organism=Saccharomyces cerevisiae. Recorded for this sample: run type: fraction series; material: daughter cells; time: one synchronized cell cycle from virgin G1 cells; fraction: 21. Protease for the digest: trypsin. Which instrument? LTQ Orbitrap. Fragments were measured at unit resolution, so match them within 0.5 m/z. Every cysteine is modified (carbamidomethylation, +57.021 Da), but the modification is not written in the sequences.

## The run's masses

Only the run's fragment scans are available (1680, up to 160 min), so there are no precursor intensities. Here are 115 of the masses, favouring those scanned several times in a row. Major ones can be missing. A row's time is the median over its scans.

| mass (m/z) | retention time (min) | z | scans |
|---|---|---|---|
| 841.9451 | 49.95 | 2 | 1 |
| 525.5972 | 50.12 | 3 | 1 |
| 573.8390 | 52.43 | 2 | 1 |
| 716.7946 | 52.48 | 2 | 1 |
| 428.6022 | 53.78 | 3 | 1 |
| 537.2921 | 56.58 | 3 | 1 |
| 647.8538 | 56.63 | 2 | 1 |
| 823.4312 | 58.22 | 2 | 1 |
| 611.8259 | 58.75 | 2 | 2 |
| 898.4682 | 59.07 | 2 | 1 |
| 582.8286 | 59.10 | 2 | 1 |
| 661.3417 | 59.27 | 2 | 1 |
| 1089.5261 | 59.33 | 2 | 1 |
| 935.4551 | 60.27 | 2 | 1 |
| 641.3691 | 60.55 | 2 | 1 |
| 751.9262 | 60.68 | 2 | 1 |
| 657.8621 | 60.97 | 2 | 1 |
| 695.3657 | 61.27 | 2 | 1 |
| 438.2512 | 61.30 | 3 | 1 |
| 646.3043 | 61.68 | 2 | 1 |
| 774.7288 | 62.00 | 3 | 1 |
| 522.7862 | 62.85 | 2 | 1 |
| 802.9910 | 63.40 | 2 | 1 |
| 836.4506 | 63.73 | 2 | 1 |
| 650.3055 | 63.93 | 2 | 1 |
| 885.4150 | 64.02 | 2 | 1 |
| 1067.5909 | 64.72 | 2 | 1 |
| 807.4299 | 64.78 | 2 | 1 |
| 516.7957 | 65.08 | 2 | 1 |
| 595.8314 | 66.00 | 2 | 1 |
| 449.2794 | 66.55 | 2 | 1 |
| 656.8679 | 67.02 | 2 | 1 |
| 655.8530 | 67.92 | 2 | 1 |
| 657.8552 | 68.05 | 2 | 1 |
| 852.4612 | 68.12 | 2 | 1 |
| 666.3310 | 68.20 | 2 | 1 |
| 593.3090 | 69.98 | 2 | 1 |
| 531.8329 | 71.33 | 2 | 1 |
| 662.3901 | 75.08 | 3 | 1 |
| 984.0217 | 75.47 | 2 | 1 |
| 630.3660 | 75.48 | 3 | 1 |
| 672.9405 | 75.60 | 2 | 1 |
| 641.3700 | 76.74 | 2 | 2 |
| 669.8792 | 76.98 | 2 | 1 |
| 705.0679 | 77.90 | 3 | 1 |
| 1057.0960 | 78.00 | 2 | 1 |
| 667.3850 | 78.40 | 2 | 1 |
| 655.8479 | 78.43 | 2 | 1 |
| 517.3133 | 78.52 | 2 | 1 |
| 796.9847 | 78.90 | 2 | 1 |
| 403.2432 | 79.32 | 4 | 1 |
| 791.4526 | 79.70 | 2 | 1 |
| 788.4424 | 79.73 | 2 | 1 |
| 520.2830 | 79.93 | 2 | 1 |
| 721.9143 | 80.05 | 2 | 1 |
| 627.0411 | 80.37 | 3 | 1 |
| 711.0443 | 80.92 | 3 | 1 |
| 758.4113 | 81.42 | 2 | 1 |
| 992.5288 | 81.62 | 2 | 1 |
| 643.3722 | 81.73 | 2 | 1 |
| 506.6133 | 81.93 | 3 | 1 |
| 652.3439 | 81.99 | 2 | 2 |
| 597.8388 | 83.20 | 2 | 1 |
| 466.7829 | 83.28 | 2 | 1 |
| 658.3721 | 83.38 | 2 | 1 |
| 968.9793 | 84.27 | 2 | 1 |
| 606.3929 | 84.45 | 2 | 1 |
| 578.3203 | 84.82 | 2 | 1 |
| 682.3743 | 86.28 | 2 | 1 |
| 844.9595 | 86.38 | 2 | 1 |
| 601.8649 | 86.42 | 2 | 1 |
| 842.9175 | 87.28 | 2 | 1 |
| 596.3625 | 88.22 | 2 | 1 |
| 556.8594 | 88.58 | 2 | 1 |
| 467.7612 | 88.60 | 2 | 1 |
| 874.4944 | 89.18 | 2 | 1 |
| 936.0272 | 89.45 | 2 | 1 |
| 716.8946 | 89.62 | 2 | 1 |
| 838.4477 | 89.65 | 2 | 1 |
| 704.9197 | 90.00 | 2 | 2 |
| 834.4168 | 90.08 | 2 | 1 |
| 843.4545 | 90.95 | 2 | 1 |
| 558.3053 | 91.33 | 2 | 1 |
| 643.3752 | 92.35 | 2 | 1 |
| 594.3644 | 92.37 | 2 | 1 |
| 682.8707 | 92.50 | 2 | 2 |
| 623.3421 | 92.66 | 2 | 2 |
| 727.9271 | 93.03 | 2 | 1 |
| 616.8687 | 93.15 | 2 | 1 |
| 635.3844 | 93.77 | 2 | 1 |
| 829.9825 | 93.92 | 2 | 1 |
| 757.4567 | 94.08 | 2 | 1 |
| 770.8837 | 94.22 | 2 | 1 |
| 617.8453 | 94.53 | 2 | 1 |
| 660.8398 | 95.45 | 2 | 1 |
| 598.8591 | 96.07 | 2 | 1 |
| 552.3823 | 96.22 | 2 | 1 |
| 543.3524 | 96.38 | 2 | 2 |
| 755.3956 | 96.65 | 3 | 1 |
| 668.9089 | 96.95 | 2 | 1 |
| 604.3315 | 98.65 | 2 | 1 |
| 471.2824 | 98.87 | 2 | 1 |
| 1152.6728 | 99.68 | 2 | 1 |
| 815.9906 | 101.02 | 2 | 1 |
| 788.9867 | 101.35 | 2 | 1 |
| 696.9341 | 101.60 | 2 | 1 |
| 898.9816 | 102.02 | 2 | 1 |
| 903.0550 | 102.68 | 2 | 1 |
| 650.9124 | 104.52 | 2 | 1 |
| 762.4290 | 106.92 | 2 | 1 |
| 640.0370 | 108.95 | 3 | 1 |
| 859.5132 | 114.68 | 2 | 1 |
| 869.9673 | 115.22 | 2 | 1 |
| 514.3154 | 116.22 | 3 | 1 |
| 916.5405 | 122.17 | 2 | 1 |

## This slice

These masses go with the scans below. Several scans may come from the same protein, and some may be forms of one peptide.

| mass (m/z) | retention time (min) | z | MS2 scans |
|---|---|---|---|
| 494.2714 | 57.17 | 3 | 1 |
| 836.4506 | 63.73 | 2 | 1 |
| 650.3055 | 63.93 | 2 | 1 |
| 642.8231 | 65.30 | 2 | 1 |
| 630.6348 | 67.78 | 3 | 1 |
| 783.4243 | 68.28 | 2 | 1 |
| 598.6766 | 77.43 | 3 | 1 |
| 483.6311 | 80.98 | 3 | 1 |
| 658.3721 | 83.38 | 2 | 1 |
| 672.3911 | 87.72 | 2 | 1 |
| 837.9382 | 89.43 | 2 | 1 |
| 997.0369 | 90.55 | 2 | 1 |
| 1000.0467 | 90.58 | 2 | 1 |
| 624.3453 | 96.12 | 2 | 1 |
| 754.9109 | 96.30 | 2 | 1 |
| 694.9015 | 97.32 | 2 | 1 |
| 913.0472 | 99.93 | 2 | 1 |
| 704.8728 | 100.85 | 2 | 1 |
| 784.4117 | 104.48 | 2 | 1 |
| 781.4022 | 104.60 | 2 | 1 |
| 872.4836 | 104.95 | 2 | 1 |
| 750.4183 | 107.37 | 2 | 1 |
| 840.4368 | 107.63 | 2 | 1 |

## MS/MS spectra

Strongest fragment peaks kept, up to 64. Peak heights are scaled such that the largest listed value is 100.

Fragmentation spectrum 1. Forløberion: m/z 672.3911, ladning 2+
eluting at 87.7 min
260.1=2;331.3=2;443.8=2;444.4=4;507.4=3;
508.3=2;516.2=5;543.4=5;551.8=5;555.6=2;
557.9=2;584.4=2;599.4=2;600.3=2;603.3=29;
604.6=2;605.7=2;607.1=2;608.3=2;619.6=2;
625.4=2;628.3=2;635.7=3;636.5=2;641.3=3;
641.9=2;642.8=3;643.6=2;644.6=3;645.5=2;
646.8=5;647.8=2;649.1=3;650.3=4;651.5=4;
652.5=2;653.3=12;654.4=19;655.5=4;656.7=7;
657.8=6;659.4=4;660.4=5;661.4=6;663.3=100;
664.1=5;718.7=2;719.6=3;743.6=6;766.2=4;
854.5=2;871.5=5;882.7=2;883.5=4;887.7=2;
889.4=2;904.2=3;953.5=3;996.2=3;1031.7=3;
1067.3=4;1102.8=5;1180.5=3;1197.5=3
Peptide call: QLACQSIVLALK
Chance of being right: 99%
Protein: Nucleolar pre-ribosomal-associated protein 1 (URB1, P34241)
Fragment assignments:
mz,ion
331.3,y3
444.4,y4
543.4,y5
660.4,a6
663.3,precursor-H2O^2
743.6,y7
871.5,y8
883.5,b8-NH3
1031.7,y9
1102.8,y10

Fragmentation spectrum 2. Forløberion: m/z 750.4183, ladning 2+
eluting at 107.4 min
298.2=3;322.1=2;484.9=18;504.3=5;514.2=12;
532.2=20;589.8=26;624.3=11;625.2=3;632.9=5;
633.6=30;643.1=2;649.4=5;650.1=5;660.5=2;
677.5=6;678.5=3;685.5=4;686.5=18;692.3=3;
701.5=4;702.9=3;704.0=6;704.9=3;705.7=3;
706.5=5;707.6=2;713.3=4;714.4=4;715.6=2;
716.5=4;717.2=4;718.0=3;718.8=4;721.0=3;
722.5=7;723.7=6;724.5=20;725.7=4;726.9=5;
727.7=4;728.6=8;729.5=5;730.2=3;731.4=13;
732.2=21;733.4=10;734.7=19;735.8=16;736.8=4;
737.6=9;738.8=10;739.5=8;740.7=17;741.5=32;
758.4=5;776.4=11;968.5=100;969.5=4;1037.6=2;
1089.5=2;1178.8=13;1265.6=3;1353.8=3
Peptide call: SFSPIPFPPLTYK(+6)
Chance of being right: 80%
Protein: Pre-mRNA-splicing factor 8 (PRP8, P33334), if the peptide is right
Fragment assignments:
mz,ion
298.2,y2-H2O
322.1,b3
484.9,y8^2
504.3,a5
514.2,b5-H2O
532.2,b5
589.8,y10^2
624.3,y11-H2O^2
633.6,y11^2
706.5,y6-H2O
707.6,y6-H2O 13C
724.5,y6
741.5,precursor-H2O^2
758.4,b7-H2O
776.4,b7
968.5,y8
969.5,y8 13C
1178.8,y10
1265.6,y11

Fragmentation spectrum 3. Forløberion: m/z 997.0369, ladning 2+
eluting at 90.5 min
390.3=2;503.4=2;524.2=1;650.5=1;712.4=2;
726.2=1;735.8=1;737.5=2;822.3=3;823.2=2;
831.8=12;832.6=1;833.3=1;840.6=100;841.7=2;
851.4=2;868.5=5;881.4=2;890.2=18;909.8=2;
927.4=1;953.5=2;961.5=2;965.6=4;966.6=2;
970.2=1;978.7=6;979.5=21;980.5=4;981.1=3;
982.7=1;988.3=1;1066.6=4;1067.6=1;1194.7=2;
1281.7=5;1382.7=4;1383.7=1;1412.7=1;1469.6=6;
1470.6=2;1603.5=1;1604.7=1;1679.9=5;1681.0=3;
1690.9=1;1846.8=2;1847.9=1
Peptide call: TIVPISTSQTNNSFLSGVK
Chance of being right: 99%
Protein: Regulatory protein SIR4 (SIR4, P11978)
Fragment assignments:
mz,ion
390.3,y4
712.4,b7
831.8,y16-H2O^2
840.6,y16^2
890.2,y17^2
965.6,y9
966.6,y9 13C
1066.6,y10
1067.6,y10 13C
1194.7,y11
1281.7,y12
1382.7,y13
1383.7,y13 13C
1469.6,y14
1470.6,y14 13C
1679.9,y16
1681.0,y16 13C
1690.9,b16

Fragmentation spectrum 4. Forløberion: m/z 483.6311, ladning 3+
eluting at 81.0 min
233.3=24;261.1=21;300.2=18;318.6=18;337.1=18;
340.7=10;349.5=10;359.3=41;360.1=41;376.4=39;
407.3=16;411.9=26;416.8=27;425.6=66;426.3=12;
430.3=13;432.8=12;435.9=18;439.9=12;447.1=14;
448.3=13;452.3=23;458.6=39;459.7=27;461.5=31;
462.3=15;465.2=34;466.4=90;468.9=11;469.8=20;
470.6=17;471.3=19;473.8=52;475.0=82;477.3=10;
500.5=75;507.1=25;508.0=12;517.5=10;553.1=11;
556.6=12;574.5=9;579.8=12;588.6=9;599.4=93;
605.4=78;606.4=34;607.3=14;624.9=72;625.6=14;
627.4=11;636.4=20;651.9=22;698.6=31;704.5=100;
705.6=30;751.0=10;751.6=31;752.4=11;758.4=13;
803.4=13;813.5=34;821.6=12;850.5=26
Peptide call: K(+6)TVTSLDVVYALK(+6)
Chance of being right: 99%
Protein: Histone H4 (HHF1, P02309)
Fragment assignments:
mz,ion
337.1,y3
376.4,b7^2
407.3,y7^2
500.5,y4
599.4,y5
636.4,b6
698.6,y6
751.6,b7
752.4,b7 13C
813.5,y7
850.5,b8

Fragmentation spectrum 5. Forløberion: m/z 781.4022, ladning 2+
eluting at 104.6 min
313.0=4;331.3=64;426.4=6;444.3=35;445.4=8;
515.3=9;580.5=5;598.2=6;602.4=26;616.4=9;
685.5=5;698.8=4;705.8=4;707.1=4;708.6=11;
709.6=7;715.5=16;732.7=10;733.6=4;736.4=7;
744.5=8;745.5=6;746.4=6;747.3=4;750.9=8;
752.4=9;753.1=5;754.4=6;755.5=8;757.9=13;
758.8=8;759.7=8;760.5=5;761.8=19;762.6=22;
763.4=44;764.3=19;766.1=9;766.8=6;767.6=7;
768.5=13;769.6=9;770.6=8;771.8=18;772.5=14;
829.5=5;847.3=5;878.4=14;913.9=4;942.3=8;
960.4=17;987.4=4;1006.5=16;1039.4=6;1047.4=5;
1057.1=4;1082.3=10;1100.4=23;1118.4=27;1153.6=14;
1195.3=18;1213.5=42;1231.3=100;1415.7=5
Peptide call: SSSFFQYISALPSK
Chance of being right: 99%
Protein: Nucleolar pre-ribosomal-associated protein 1 (URB1, P34241)
Fragment assignments:
mz,ion
313.0,y3-H2O
331.3,y3
444.3,y4
445.4,y4 13C
515.3,y5
602.4,y6
715.5,y7
772.5,precursor-H2O^2
829.5,b7-H2O
847.3,b7
878.4,y8
942.3,b8-H2O
960.4,b8
1006.5,y9
1047.4,b9
1100.4,b10-H2O
1118.4,b10
1153.6,y10
1213.5,b11-H2O
1231.3,b11
1415.7,b13

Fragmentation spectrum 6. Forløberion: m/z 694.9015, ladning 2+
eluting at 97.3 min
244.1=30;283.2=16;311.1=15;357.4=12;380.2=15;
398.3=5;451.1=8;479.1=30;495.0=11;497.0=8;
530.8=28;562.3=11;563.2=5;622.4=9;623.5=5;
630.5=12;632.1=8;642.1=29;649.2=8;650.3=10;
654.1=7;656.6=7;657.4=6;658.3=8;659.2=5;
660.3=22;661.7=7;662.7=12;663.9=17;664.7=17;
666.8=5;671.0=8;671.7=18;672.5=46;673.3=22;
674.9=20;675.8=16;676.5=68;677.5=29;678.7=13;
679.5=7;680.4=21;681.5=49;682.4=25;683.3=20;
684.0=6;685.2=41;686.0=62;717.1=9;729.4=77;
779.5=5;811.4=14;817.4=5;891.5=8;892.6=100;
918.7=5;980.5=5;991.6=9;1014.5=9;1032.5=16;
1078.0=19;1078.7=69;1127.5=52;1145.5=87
Peptide call: YFSVYGPVLIPK(+6)
Chance of being right: 75%
Protein: Protein SPA2 (SPA2, P23201), if the peptide is right
Fragment assignments:
mz,ion
283.2,a2
311.1,b2
380.2,b3-H2O
398.3,b3
660.3,b5
672.5,y6
673.3,y6 13C
686.0,precursor-H2O^2
729.4,y7
892.6,y8
991.6,y9
1078.7,y10

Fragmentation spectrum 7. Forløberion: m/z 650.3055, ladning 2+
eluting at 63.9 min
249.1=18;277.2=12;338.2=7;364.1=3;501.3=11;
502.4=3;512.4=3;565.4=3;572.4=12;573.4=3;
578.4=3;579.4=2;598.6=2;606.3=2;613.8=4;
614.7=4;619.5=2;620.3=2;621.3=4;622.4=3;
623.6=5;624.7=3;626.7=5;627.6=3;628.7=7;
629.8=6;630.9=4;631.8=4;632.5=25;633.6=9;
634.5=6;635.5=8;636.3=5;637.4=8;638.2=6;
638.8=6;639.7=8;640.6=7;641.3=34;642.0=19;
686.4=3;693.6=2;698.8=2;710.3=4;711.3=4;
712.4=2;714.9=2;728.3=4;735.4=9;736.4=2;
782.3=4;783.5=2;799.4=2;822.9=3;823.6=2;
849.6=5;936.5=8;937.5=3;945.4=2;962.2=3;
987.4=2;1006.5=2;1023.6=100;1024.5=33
Peptide call: YISSNYAYYR
Chance of being right: 99%
Protein: Fork head protein homolog 2 (FKH2, P41813)
Fragment assignments:
mz,ion
249.1,a2
277.2,b2
338.2,y2
364.1,b3
501.3,y3
502.4,y3 13C
565.4,b5
572.4,y4
573.4,y4 13C
641.3,precursor-H2O^2
710.3,b6-H2O
728.3,b6
735.4,y5
736.4,y5 13C
782.3,b7-NH3
783.5,b7-NH3 13C
799.4,b7
936.5,y7
937.5,y7 13C
945.4,b8-NH3
1006.5,y8-NH3
1023.6,y8
1024.5,y8 13C

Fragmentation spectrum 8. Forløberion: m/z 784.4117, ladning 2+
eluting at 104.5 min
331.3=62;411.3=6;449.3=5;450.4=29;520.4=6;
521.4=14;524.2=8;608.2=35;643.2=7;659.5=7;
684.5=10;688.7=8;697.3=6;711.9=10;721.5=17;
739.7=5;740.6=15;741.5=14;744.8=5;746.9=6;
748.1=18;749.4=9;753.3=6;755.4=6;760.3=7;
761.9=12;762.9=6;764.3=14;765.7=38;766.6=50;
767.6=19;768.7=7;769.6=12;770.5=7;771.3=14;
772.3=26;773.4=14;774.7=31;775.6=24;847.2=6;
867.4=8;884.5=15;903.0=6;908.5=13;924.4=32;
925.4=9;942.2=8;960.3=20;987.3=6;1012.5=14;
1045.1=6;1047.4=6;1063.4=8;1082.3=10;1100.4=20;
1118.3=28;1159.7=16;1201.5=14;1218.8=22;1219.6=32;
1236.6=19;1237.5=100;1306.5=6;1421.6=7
Against scan 5, this peptide measures about 6.02 Da heavier. Recurring here: scan 5's b7, b8, b9 and b10. Shifted by that mass: scan 5's y4 to 450.4, y5 to 521.4, y6 to 608.2, y7 to 721.5, y8 to 884.5.
Peptide call: SSSFFQYISALPSK(+6)
Chance of being right: 98%
Protein: Nucleolar pre-ribosomal-associated protein 1 (URB1, P34241)
Fragment assignments:
mz,ion
450.4,y4
521.4,y5
608.2,y6
684.5,b6
721.5,y7
847.2,b7
867.4,y8-NH3
884.5,y8
960.3,b8
1012.5,y9
1047.4,b9
1100.4,b10-H2O
1118.3,b10
1159.7,y10

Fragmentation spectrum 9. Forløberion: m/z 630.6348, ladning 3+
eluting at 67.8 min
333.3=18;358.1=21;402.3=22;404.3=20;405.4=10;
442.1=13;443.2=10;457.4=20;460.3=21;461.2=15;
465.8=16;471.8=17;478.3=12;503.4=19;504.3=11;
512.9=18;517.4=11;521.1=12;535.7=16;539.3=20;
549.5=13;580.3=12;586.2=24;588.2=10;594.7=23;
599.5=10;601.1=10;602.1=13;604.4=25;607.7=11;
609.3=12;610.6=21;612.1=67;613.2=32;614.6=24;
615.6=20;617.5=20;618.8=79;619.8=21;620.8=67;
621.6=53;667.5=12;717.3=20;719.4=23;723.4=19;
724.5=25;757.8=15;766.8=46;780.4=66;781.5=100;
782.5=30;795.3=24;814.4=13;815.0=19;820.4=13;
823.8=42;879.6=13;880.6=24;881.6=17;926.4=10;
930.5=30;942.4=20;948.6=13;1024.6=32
Peptide call: KQYCSQFGATDFVNPK
Chance of being right: 99%
Protein: S-(hydroxymethyl)glutathione dehydrogenase (SFA1, P32771)
Fragment assignments:
mz,ion
358.1,y3
457.4,y4
471.8,b7^2
535.7,b9^2
580.3,b4
586.2,b10^2 or y5-H2O
604.4,y5
612.1,y11^2
717.3,b12^2
719.4,y6
766.8,b13^2
795.3,b6
820.4,y7
823.8,b14^2
942.4,b7
948.6,y9

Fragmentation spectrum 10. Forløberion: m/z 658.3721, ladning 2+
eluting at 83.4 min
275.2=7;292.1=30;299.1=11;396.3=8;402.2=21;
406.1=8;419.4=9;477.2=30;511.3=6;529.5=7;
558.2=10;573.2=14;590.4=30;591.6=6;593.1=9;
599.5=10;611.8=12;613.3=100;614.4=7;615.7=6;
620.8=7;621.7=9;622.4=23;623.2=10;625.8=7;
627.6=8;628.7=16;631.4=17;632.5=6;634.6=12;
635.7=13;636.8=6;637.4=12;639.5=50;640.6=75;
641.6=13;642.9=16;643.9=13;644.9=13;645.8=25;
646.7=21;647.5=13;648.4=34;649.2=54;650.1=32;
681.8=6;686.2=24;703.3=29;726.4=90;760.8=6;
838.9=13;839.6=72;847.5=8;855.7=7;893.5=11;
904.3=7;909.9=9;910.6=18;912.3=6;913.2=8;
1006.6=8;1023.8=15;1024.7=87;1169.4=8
Peptide call: YQNAIIPSLYK(+6)
Chance of being right: 99%
Protein: GTP-binding protein YPT11 (YPT11, P48559)
Fragment assignments:
mz,ion
275.2,b2-NH3
292.1,b2
299.1,y2-NH3
406.1,b3
477.2,b4
573.2,b5-NH3
590.4,b5
591.6,b5 13C
613.3,y5
614.4,y5 13C
649.2,precursor-H2O^2
686.2,b6-NH3
703.3,b6
726.4,y6
839.6,y7
893.5,y8-NH3
910.6,y8
1006.6,y9-H2O
1024.7,y9

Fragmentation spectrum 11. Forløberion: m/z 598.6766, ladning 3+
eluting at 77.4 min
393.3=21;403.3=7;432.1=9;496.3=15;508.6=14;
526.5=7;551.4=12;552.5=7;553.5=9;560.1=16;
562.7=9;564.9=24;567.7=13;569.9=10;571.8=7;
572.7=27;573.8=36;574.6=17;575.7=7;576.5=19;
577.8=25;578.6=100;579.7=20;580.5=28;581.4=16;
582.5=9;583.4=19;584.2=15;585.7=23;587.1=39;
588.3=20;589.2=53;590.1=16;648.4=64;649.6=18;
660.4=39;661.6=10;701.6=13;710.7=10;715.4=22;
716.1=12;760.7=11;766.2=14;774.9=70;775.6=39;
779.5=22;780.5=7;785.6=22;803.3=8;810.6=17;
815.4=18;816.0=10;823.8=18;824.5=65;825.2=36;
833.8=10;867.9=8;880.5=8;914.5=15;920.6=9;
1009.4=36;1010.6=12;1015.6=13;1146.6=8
Peptide call: R(+6)PTYAALTEHPWLVK(+6)
Chance of being right: 99%
Protein: MAP kinase kinase PBS2 (PBS2, P08018)
Fragment assignments:
mz,ion
393.3,y6^2
496.3,b9-H2O^2 or a4
508.6,y8^2
551.4,y4
564.9,y9^2 or b10-H2O^2
573.8,b10^2
648.4,y5
649.6,y5 13C
715.4,b12^2
779.5,b7
780.5,b7 13C
785.6,y6
880.5,b8
914.5,y7
1009.4,b9
1010.6,b9 13C
1015.6,y8
1146.6,b10

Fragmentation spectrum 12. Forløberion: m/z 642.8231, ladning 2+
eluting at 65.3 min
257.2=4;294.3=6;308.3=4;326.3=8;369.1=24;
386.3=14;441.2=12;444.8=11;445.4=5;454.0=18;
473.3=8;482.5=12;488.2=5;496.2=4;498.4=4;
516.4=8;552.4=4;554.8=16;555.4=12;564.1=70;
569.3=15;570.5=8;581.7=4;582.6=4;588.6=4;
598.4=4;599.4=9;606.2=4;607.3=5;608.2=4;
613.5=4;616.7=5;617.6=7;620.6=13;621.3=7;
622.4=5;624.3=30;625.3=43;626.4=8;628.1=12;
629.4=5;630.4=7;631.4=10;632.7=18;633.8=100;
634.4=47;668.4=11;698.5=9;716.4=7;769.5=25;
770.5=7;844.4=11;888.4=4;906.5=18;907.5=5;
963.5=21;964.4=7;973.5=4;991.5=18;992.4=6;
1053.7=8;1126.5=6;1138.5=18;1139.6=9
Peptide call: SAYGHTVQFFK
Chance of being right: 99%
Protein: Altered inheritance of mitochondria protein 24, mitochondrial (AIM24, P47127)
Fragment assignments:
mz,ion
441.2,y3
444.8,y7-H2O^2
454.0,y7^2
473.3,y8-H2O^2
482.5,y8^2
488.2,a5
554.8,y9-H2O^2
564.1,y9^2
569.3,y4
599.4,y10^2
633.8,precursor-H2O^2
668.4,y5
716.4,b7
769.5,y6
770.5,y6 13C
844.4,b8
888.4,y7-H2O
906.5,y7
907.5,y7 13C
963.5,y8
964.4,y8 13C
973.5,b9-H2O
991.5,b9
992.4,b9 13C
1126.5,y9
1138.5,b10
1139.6,b10 13C

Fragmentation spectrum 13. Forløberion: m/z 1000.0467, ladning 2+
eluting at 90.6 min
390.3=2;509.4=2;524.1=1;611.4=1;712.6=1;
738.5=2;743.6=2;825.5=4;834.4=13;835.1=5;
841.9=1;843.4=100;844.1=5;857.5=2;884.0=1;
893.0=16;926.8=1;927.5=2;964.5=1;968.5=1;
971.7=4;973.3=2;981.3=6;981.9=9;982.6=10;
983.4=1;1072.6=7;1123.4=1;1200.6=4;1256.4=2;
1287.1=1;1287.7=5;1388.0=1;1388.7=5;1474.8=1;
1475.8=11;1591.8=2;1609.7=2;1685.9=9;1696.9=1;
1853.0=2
Relative to scan 3, the neutral mass is about 6.02 Da heavier. Moved by the same mass: scan 3's y9 to 971.7, y10 to 1072.6, y11 to 1200.6, y12 to 1287.7, y13 to 1388.7.
Peptide call: TIVPISTSQTNNSFLSGVK(+6)
Chance of being right: 99%
Protein: Regulatory protein SIR4 (SIR4, P11978)
Fragment assignments:
mz,ion
509.4,y5
611.4,b6
834.4,y16-H2O^2
843.4,y16^2
857.5,y8
893.0,y17^2
927.5,b9
971.7,y9
1072.6,y10
1200.6,y11
1287.7,y12
1388.7,y13
1475.8,y14
1685.9,y16

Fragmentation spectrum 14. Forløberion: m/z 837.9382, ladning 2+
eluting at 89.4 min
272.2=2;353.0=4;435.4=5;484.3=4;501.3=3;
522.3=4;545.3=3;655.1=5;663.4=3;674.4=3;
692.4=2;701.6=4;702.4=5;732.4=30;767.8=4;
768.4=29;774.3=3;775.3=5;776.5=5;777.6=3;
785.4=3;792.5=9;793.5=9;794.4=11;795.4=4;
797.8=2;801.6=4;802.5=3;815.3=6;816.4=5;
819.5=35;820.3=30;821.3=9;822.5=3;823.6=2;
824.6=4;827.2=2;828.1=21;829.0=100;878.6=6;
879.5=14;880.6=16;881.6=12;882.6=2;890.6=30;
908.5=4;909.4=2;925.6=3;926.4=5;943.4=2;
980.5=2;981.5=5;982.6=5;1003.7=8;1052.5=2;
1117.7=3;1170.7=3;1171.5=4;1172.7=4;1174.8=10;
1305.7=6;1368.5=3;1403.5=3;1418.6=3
Peptide call: QQLMGNIASPLSYPR
Chance of being right: 99%
Protein: Protein SOK2 (SOK2, P53438)
Fragment assignments:
mz,ion
272.2,y2
435.4,y3
484.3,b4-NH3
501.3,b4
522.3,y4
732.4,y6
768.4,b7-NH3
785.4,b7
819.5,y7
829.0,precursor-H2O^2
890.6,y8
925.6,b9-H2O
943.4,b9
1003.7,y9
1117.7,y10
1174.8,y11
1305.7,y12

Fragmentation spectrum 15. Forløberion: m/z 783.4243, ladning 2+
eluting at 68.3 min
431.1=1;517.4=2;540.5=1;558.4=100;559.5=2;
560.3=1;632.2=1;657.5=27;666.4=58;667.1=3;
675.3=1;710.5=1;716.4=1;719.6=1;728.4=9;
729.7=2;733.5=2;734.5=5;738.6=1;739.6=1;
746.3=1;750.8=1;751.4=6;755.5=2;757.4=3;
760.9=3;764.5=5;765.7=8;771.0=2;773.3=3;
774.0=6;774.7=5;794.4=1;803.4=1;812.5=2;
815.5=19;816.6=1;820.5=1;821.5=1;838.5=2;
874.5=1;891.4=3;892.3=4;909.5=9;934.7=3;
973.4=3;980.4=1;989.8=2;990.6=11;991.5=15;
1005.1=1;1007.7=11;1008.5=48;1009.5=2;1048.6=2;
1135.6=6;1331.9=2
Peptide call: no confident match

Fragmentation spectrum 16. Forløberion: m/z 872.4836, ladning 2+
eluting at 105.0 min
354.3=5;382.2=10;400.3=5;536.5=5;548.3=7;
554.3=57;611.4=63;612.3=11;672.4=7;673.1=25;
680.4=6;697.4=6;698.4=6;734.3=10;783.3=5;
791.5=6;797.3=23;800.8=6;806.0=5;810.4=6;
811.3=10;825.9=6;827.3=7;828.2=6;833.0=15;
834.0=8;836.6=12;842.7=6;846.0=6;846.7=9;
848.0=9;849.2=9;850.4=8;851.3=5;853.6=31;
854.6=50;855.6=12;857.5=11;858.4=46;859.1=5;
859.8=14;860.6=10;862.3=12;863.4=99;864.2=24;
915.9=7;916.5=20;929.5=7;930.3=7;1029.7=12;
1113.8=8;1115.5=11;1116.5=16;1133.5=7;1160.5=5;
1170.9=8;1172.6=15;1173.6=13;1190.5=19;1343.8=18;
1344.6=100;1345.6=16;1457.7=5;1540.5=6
Peptide call: QGTIPSMILWGPPGVGK(+6)
Chance of being right: 25%
Protein: DNA-dependent ATPase MGS1 (MGS1, P40151), if the peptide is right
Fragment assignments:
mz,ion
382.2,b4-H2O
400.3,b4
673.1,y13^2
697.4,b7-H2O
698.4,b7-NH3
810.4,b8-H2O
811.3,b8-NH3
863.4,precursor-H2O^2
916.5,y9
1029.7,y10
1160.5,y11
1344.6,y13
1345.6,y13 13C
1457.7,y14

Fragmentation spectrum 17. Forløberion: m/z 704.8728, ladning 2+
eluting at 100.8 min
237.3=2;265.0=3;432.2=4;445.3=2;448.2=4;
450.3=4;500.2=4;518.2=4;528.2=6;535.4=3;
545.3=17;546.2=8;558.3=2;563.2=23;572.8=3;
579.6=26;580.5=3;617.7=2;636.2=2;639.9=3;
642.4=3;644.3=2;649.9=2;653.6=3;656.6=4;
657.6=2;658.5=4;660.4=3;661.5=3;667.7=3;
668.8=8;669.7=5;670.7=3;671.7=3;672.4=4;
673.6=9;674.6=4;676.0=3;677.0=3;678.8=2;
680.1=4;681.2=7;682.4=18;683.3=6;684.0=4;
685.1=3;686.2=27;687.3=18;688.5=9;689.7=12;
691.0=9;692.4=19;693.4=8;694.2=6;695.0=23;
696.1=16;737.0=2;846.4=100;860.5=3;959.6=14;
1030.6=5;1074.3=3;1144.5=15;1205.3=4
Peptide call: TYNALPMGLIMGK
Chance of being right: 99%
Protein: Mitochondrial inner membrane protease subunit 1 (IMP1, P28627)
Fragment assignments:
mz,ion
265.0,b2
432.2,b4-H2O
448.2,y4
450.3,b4
545.3,b5-H2O
563.2,b5
572.8,y11^2
660.4,b6
846.4,y8
959.6,y9
1030.6,y10
1144.5,y11

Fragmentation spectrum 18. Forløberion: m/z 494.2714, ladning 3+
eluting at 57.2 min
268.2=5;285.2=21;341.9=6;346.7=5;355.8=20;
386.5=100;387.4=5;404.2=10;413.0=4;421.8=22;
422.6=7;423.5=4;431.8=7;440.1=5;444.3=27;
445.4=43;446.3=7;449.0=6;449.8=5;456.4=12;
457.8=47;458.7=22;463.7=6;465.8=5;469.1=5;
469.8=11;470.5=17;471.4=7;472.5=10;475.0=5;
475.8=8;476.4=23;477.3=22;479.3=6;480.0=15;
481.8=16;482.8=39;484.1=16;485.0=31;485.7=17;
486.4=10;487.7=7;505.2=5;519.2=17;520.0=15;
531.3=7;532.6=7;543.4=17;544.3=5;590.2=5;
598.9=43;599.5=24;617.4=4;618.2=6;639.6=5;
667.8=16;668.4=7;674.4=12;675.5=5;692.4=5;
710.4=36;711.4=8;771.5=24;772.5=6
Peptide call: FHKPEAPMVPVTK
Chance of being right: 99%
Protein: Eisosome protein SEG1 (SEG1, Q04279)
Fragment assignments:
mz,ion
285.2,b2
355.8,b6^2
386.5,y7^2
404.2,b7^2
421.8,y8^2
444.3,y4
445.4,y12^3
469.8,b8^2
486.4,y9^2
519.2,b9^2
543.4,y5
544.3,y5 13C
598.9,y11^2
617.4,b11^2
667.8,b12^2 or y12^2
674.4,y6
675.5,y6 13C
692.4,b6-H2O
710.4,b6
711.4,b6 13C
771.5,y7
772.5,y7 13C

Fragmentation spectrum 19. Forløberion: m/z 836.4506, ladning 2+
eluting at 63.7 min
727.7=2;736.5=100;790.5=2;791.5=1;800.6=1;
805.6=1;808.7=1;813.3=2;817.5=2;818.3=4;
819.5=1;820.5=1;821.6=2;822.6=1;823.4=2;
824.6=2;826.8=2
Peptide call: SIPPVTSSIQAQQSTK
Chance of being right: 60%
Protein: Altered inheritance of mitochondria protein 3 (AIM3, P38266), if the peptide is right
Fragment assignments:
mz,ion
736.5,y14^2

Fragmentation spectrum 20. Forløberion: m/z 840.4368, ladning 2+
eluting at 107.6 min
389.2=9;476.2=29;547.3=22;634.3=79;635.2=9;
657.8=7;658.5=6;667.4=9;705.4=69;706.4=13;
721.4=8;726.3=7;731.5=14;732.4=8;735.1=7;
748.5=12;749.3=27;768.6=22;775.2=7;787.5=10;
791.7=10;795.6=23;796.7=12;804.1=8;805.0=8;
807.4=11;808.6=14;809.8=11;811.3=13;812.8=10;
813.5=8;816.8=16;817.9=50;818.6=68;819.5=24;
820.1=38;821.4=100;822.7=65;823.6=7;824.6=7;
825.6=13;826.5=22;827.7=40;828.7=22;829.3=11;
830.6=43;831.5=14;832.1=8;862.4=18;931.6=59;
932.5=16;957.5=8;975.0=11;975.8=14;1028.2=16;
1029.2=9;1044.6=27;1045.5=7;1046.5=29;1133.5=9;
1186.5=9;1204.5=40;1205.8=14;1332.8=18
Peptide call: SPYQCIILASAGLMR
Chance of being right: 99%
Protein: Porphobilinogen deaminase (HEM3, P28789)
Fragment assignments:
mz,ion
476.2,b4 or y4
547.3,y5
634.3,y6
635.2,y6 13C
657.8,y12-H2O^2
705.4,y7
706.4,y7 13C
721.4,a6
748.5,y13^2
749.3,b6
818.6,y8
819.5,y8 13C
862.4,b7
931.6,y9
932.5,y9 13C
957.5,b8-H2O
1044.6,y10
1045.5,y10 13C
1046.5,b9
1133.5,b10
1204.5,y11 or b11
1332.8,y12

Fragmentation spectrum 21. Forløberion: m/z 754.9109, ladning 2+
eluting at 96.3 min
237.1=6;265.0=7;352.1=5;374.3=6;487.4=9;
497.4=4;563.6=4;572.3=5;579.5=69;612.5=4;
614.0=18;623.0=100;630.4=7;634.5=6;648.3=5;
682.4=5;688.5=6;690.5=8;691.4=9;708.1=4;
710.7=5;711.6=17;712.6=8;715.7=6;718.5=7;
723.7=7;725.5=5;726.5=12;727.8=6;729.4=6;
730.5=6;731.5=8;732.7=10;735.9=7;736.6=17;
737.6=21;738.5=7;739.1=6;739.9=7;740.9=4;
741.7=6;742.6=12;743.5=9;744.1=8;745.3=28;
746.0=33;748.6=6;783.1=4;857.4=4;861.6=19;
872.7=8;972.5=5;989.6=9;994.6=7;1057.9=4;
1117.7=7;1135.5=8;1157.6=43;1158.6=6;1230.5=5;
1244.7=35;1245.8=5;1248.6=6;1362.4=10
Peptide call: TYSPAQIGGFILNK
Chance of being right: 99%
Protein: Heat shock protein SSC3, mitochondrial (ECM10, P39987)
Fragment assignments:
mz,ion
237.1,a2
265.0,b2
352.1,b3
374.3,y3
487.4,y4
579.5,y11^2
614.0,y12-H2O^2
623.0,y12^2
630.4,b6-H2O
634.5,y5
648.3,b6
691.4,y6
731.5,y7-NH3
746.0,precursor-H2O^2
748.6,y7
857.4,b9-H2O
861.6,y8
972.5,y9-NH3
989.6,y9
1117.7,b11-H2O
1135.5,b11
1157.6,y11
1158.6,y11 13C
1230.5,b12-H2O
1244.7,y12
1245.8,y12 13C
1248.6,b12
1362.4,b13

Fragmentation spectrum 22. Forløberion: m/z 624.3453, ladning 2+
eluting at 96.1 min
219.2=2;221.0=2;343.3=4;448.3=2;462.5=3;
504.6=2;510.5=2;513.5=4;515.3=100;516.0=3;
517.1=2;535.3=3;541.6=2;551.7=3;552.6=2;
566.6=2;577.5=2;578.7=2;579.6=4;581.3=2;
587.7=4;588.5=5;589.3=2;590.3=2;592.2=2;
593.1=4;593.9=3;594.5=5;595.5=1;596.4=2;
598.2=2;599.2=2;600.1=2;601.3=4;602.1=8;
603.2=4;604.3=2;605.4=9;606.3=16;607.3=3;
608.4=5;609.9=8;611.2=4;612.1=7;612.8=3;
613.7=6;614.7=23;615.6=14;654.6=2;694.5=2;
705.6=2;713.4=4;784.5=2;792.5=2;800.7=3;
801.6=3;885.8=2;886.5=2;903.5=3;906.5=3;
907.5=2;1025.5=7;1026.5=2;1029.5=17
Peptide call: unidentified

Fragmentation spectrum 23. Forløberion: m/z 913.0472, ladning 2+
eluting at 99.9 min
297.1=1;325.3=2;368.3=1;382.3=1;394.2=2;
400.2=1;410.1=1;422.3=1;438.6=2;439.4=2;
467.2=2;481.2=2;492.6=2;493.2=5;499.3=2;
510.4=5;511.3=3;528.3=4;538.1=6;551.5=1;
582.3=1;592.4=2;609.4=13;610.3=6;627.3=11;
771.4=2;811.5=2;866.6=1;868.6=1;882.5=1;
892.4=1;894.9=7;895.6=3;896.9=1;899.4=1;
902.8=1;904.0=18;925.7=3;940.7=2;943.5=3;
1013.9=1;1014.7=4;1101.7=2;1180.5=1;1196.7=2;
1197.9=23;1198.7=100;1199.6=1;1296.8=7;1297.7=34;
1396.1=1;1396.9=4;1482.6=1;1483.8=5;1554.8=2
Peptide call: none found

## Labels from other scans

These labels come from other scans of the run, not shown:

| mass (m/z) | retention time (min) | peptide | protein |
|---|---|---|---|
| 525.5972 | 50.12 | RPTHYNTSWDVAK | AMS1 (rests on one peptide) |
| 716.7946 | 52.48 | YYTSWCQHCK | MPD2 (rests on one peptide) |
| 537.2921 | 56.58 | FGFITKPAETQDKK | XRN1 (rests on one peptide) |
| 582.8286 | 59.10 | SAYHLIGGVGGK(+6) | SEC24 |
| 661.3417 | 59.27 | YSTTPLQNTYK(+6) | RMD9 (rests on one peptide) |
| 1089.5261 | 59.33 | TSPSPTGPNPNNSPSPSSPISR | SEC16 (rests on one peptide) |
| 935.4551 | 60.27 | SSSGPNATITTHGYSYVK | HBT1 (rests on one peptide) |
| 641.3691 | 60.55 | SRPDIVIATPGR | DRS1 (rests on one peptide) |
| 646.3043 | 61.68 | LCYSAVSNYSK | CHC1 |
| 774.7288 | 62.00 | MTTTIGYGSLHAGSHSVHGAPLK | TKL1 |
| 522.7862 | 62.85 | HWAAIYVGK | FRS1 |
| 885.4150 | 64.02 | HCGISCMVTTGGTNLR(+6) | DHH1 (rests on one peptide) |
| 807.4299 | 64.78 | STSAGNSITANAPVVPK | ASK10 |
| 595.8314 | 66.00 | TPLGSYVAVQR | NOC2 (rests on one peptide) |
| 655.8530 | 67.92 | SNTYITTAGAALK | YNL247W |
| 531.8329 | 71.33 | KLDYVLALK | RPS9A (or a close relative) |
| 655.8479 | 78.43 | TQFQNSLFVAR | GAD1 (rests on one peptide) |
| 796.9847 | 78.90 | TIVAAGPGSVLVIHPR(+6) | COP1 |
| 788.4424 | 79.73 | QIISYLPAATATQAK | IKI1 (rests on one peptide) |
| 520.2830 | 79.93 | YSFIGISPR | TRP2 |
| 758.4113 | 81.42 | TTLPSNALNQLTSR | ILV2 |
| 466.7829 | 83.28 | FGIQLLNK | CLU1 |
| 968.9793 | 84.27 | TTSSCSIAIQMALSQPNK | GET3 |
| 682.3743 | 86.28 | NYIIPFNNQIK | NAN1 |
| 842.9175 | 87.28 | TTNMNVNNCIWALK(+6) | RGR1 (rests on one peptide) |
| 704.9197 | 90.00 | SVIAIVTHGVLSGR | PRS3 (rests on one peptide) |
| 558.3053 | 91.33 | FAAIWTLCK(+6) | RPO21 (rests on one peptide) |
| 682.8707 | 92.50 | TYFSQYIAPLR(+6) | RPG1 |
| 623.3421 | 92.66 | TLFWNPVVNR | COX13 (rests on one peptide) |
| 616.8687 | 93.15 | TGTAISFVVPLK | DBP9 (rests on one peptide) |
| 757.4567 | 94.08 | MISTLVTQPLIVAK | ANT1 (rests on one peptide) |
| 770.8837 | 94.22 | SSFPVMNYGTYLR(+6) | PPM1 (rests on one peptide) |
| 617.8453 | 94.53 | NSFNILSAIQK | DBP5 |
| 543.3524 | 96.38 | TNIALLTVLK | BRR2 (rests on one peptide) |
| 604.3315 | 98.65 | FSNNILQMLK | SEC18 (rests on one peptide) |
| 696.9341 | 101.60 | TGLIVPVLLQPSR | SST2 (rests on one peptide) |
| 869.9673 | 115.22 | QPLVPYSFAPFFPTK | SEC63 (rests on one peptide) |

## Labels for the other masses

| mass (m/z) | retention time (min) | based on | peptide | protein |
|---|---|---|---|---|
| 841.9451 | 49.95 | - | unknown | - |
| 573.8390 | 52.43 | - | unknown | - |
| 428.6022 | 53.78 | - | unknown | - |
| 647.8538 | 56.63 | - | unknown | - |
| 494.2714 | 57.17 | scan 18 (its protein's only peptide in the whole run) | FHKPEAPMVPVTK | SEG1 (rests on one peptide) |
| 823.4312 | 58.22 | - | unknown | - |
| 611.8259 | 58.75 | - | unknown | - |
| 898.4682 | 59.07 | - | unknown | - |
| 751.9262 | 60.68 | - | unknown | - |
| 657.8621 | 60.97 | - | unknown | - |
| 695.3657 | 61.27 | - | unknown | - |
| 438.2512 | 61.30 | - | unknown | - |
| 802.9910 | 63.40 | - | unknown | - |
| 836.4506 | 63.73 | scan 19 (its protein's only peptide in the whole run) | SIPPVTSSIQAQQSTK (uncertain) | AIM3, if the peptide is right (rests on one peptide) |
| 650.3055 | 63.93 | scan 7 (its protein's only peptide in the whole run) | YISSNYAYYR | FKH2 (rests on one peptide) |
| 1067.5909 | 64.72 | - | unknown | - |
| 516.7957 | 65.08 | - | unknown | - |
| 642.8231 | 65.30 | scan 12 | SAYGHTVQFFK | AIM24 |
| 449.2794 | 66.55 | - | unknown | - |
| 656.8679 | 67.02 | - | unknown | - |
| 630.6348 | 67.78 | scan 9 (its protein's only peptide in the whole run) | KQYCSQFGATDFVNPK | SFA1 (rests on one peptide) |
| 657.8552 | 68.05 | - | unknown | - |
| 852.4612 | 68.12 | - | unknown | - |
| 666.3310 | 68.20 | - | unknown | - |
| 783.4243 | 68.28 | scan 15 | unknown | - |
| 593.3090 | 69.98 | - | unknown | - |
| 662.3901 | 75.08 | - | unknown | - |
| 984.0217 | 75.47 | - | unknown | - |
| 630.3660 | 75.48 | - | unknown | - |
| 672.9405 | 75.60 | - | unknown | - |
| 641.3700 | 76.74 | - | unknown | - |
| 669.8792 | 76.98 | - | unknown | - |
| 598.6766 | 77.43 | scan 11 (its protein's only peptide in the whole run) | R(+6)PTYAALTEHPWLVK(+6) | PBS2 (rests on one peptide) |
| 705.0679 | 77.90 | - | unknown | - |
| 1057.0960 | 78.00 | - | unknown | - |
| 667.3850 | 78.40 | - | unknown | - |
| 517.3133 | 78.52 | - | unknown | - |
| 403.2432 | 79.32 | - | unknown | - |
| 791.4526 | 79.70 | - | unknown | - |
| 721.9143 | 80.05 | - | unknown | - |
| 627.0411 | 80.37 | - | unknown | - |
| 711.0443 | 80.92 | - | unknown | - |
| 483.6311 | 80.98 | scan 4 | K(+6)TVTSLDVVYALK(+6) | HHF1 |
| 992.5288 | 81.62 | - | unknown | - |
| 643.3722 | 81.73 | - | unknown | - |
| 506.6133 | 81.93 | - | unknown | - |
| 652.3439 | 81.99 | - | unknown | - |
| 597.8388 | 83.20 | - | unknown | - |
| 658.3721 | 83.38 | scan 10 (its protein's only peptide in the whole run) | YQNAIIPSLYK(+6) | YPT11 (rests on one peptide) |
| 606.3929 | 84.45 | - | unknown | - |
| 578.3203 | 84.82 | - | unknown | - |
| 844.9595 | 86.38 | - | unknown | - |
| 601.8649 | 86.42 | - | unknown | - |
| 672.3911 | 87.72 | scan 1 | QLACQSIVLALK | URB1 |
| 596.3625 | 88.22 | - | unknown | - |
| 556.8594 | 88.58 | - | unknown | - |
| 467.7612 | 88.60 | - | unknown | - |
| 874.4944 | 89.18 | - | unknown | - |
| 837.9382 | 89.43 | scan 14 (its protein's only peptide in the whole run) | QQLMGNIASPLSYPR | SOK2 (rests on one peptide) |
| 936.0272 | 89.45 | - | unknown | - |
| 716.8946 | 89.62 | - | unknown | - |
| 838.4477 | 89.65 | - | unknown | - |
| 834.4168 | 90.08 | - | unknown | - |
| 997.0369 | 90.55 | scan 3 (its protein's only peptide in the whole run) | TIVPISTSQTNNSFLSGVK | SIR4 (rests on one peptide) |
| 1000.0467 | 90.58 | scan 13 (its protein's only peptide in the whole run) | TIVPISTSQTNNSFLSGVK(+6) | SIR4 (rests on one peptide) |
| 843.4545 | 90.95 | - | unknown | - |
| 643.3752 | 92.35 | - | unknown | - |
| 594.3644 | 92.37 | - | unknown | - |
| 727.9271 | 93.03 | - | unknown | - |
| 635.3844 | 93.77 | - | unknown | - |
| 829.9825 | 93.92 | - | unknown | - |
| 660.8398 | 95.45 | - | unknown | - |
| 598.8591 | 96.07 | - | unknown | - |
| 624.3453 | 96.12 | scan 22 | unknown | - |
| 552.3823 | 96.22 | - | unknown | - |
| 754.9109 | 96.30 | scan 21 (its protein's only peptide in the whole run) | TYSPAQIGGFILNK | ECM10 (rests on one peptide) |
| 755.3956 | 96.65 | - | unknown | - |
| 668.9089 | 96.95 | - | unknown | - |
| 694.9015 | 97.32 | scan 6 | YFSVYGPVLIPK(+6) (uncertain) | SPA2, if the peptide is right |
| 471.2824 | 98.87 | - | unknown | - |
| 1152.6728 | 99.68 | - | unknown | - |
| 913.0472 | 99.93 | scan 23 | unknown | - |
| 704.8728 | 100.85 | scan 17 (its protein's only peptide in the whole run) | TYNALPMGLIMGK | IMP1 (rests on one peptide) |
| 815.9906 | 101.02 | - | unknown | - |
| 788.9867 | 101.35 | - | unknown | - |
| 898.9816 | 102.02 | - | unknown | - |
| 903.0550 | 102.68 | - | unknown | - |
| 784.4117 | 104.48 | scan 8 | SSSFFQYISALPSK(+6) | URB1 |
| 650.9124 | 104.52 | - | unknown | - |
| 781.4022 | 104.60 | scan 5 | SSSFFQYISALPSK | URB1 |
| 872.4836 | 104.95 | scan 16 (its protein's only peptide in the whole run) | QGTIPSMILWGPPGVGK(+6) (only a guess) | MGS1, if the peptide is right (rests on one peptide) |
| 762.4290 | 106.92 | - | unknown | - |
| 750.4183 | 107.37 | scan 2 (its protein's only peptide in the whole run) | SFSPIPFPPLTYK(+6) (uncertain) | PRP8, if the peptide is right (rests on one peptide) |
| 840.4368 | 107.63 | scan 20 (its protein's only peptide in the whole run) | SPYQCIILASAGLMR | HEM3 (rests on one peptide) |
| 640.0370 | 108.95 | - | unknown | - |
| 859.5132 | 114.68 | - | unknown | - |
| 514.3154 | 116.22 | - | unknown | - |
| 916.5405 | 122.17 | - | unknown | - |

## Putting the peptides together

- Scans 1, 5 and 8: 2 peptides of Nucleolar pre-ribosomal-associated protein 1 (URB1, P34241). These scans cover residues 448-459 and 765-778 of its 1764 residues.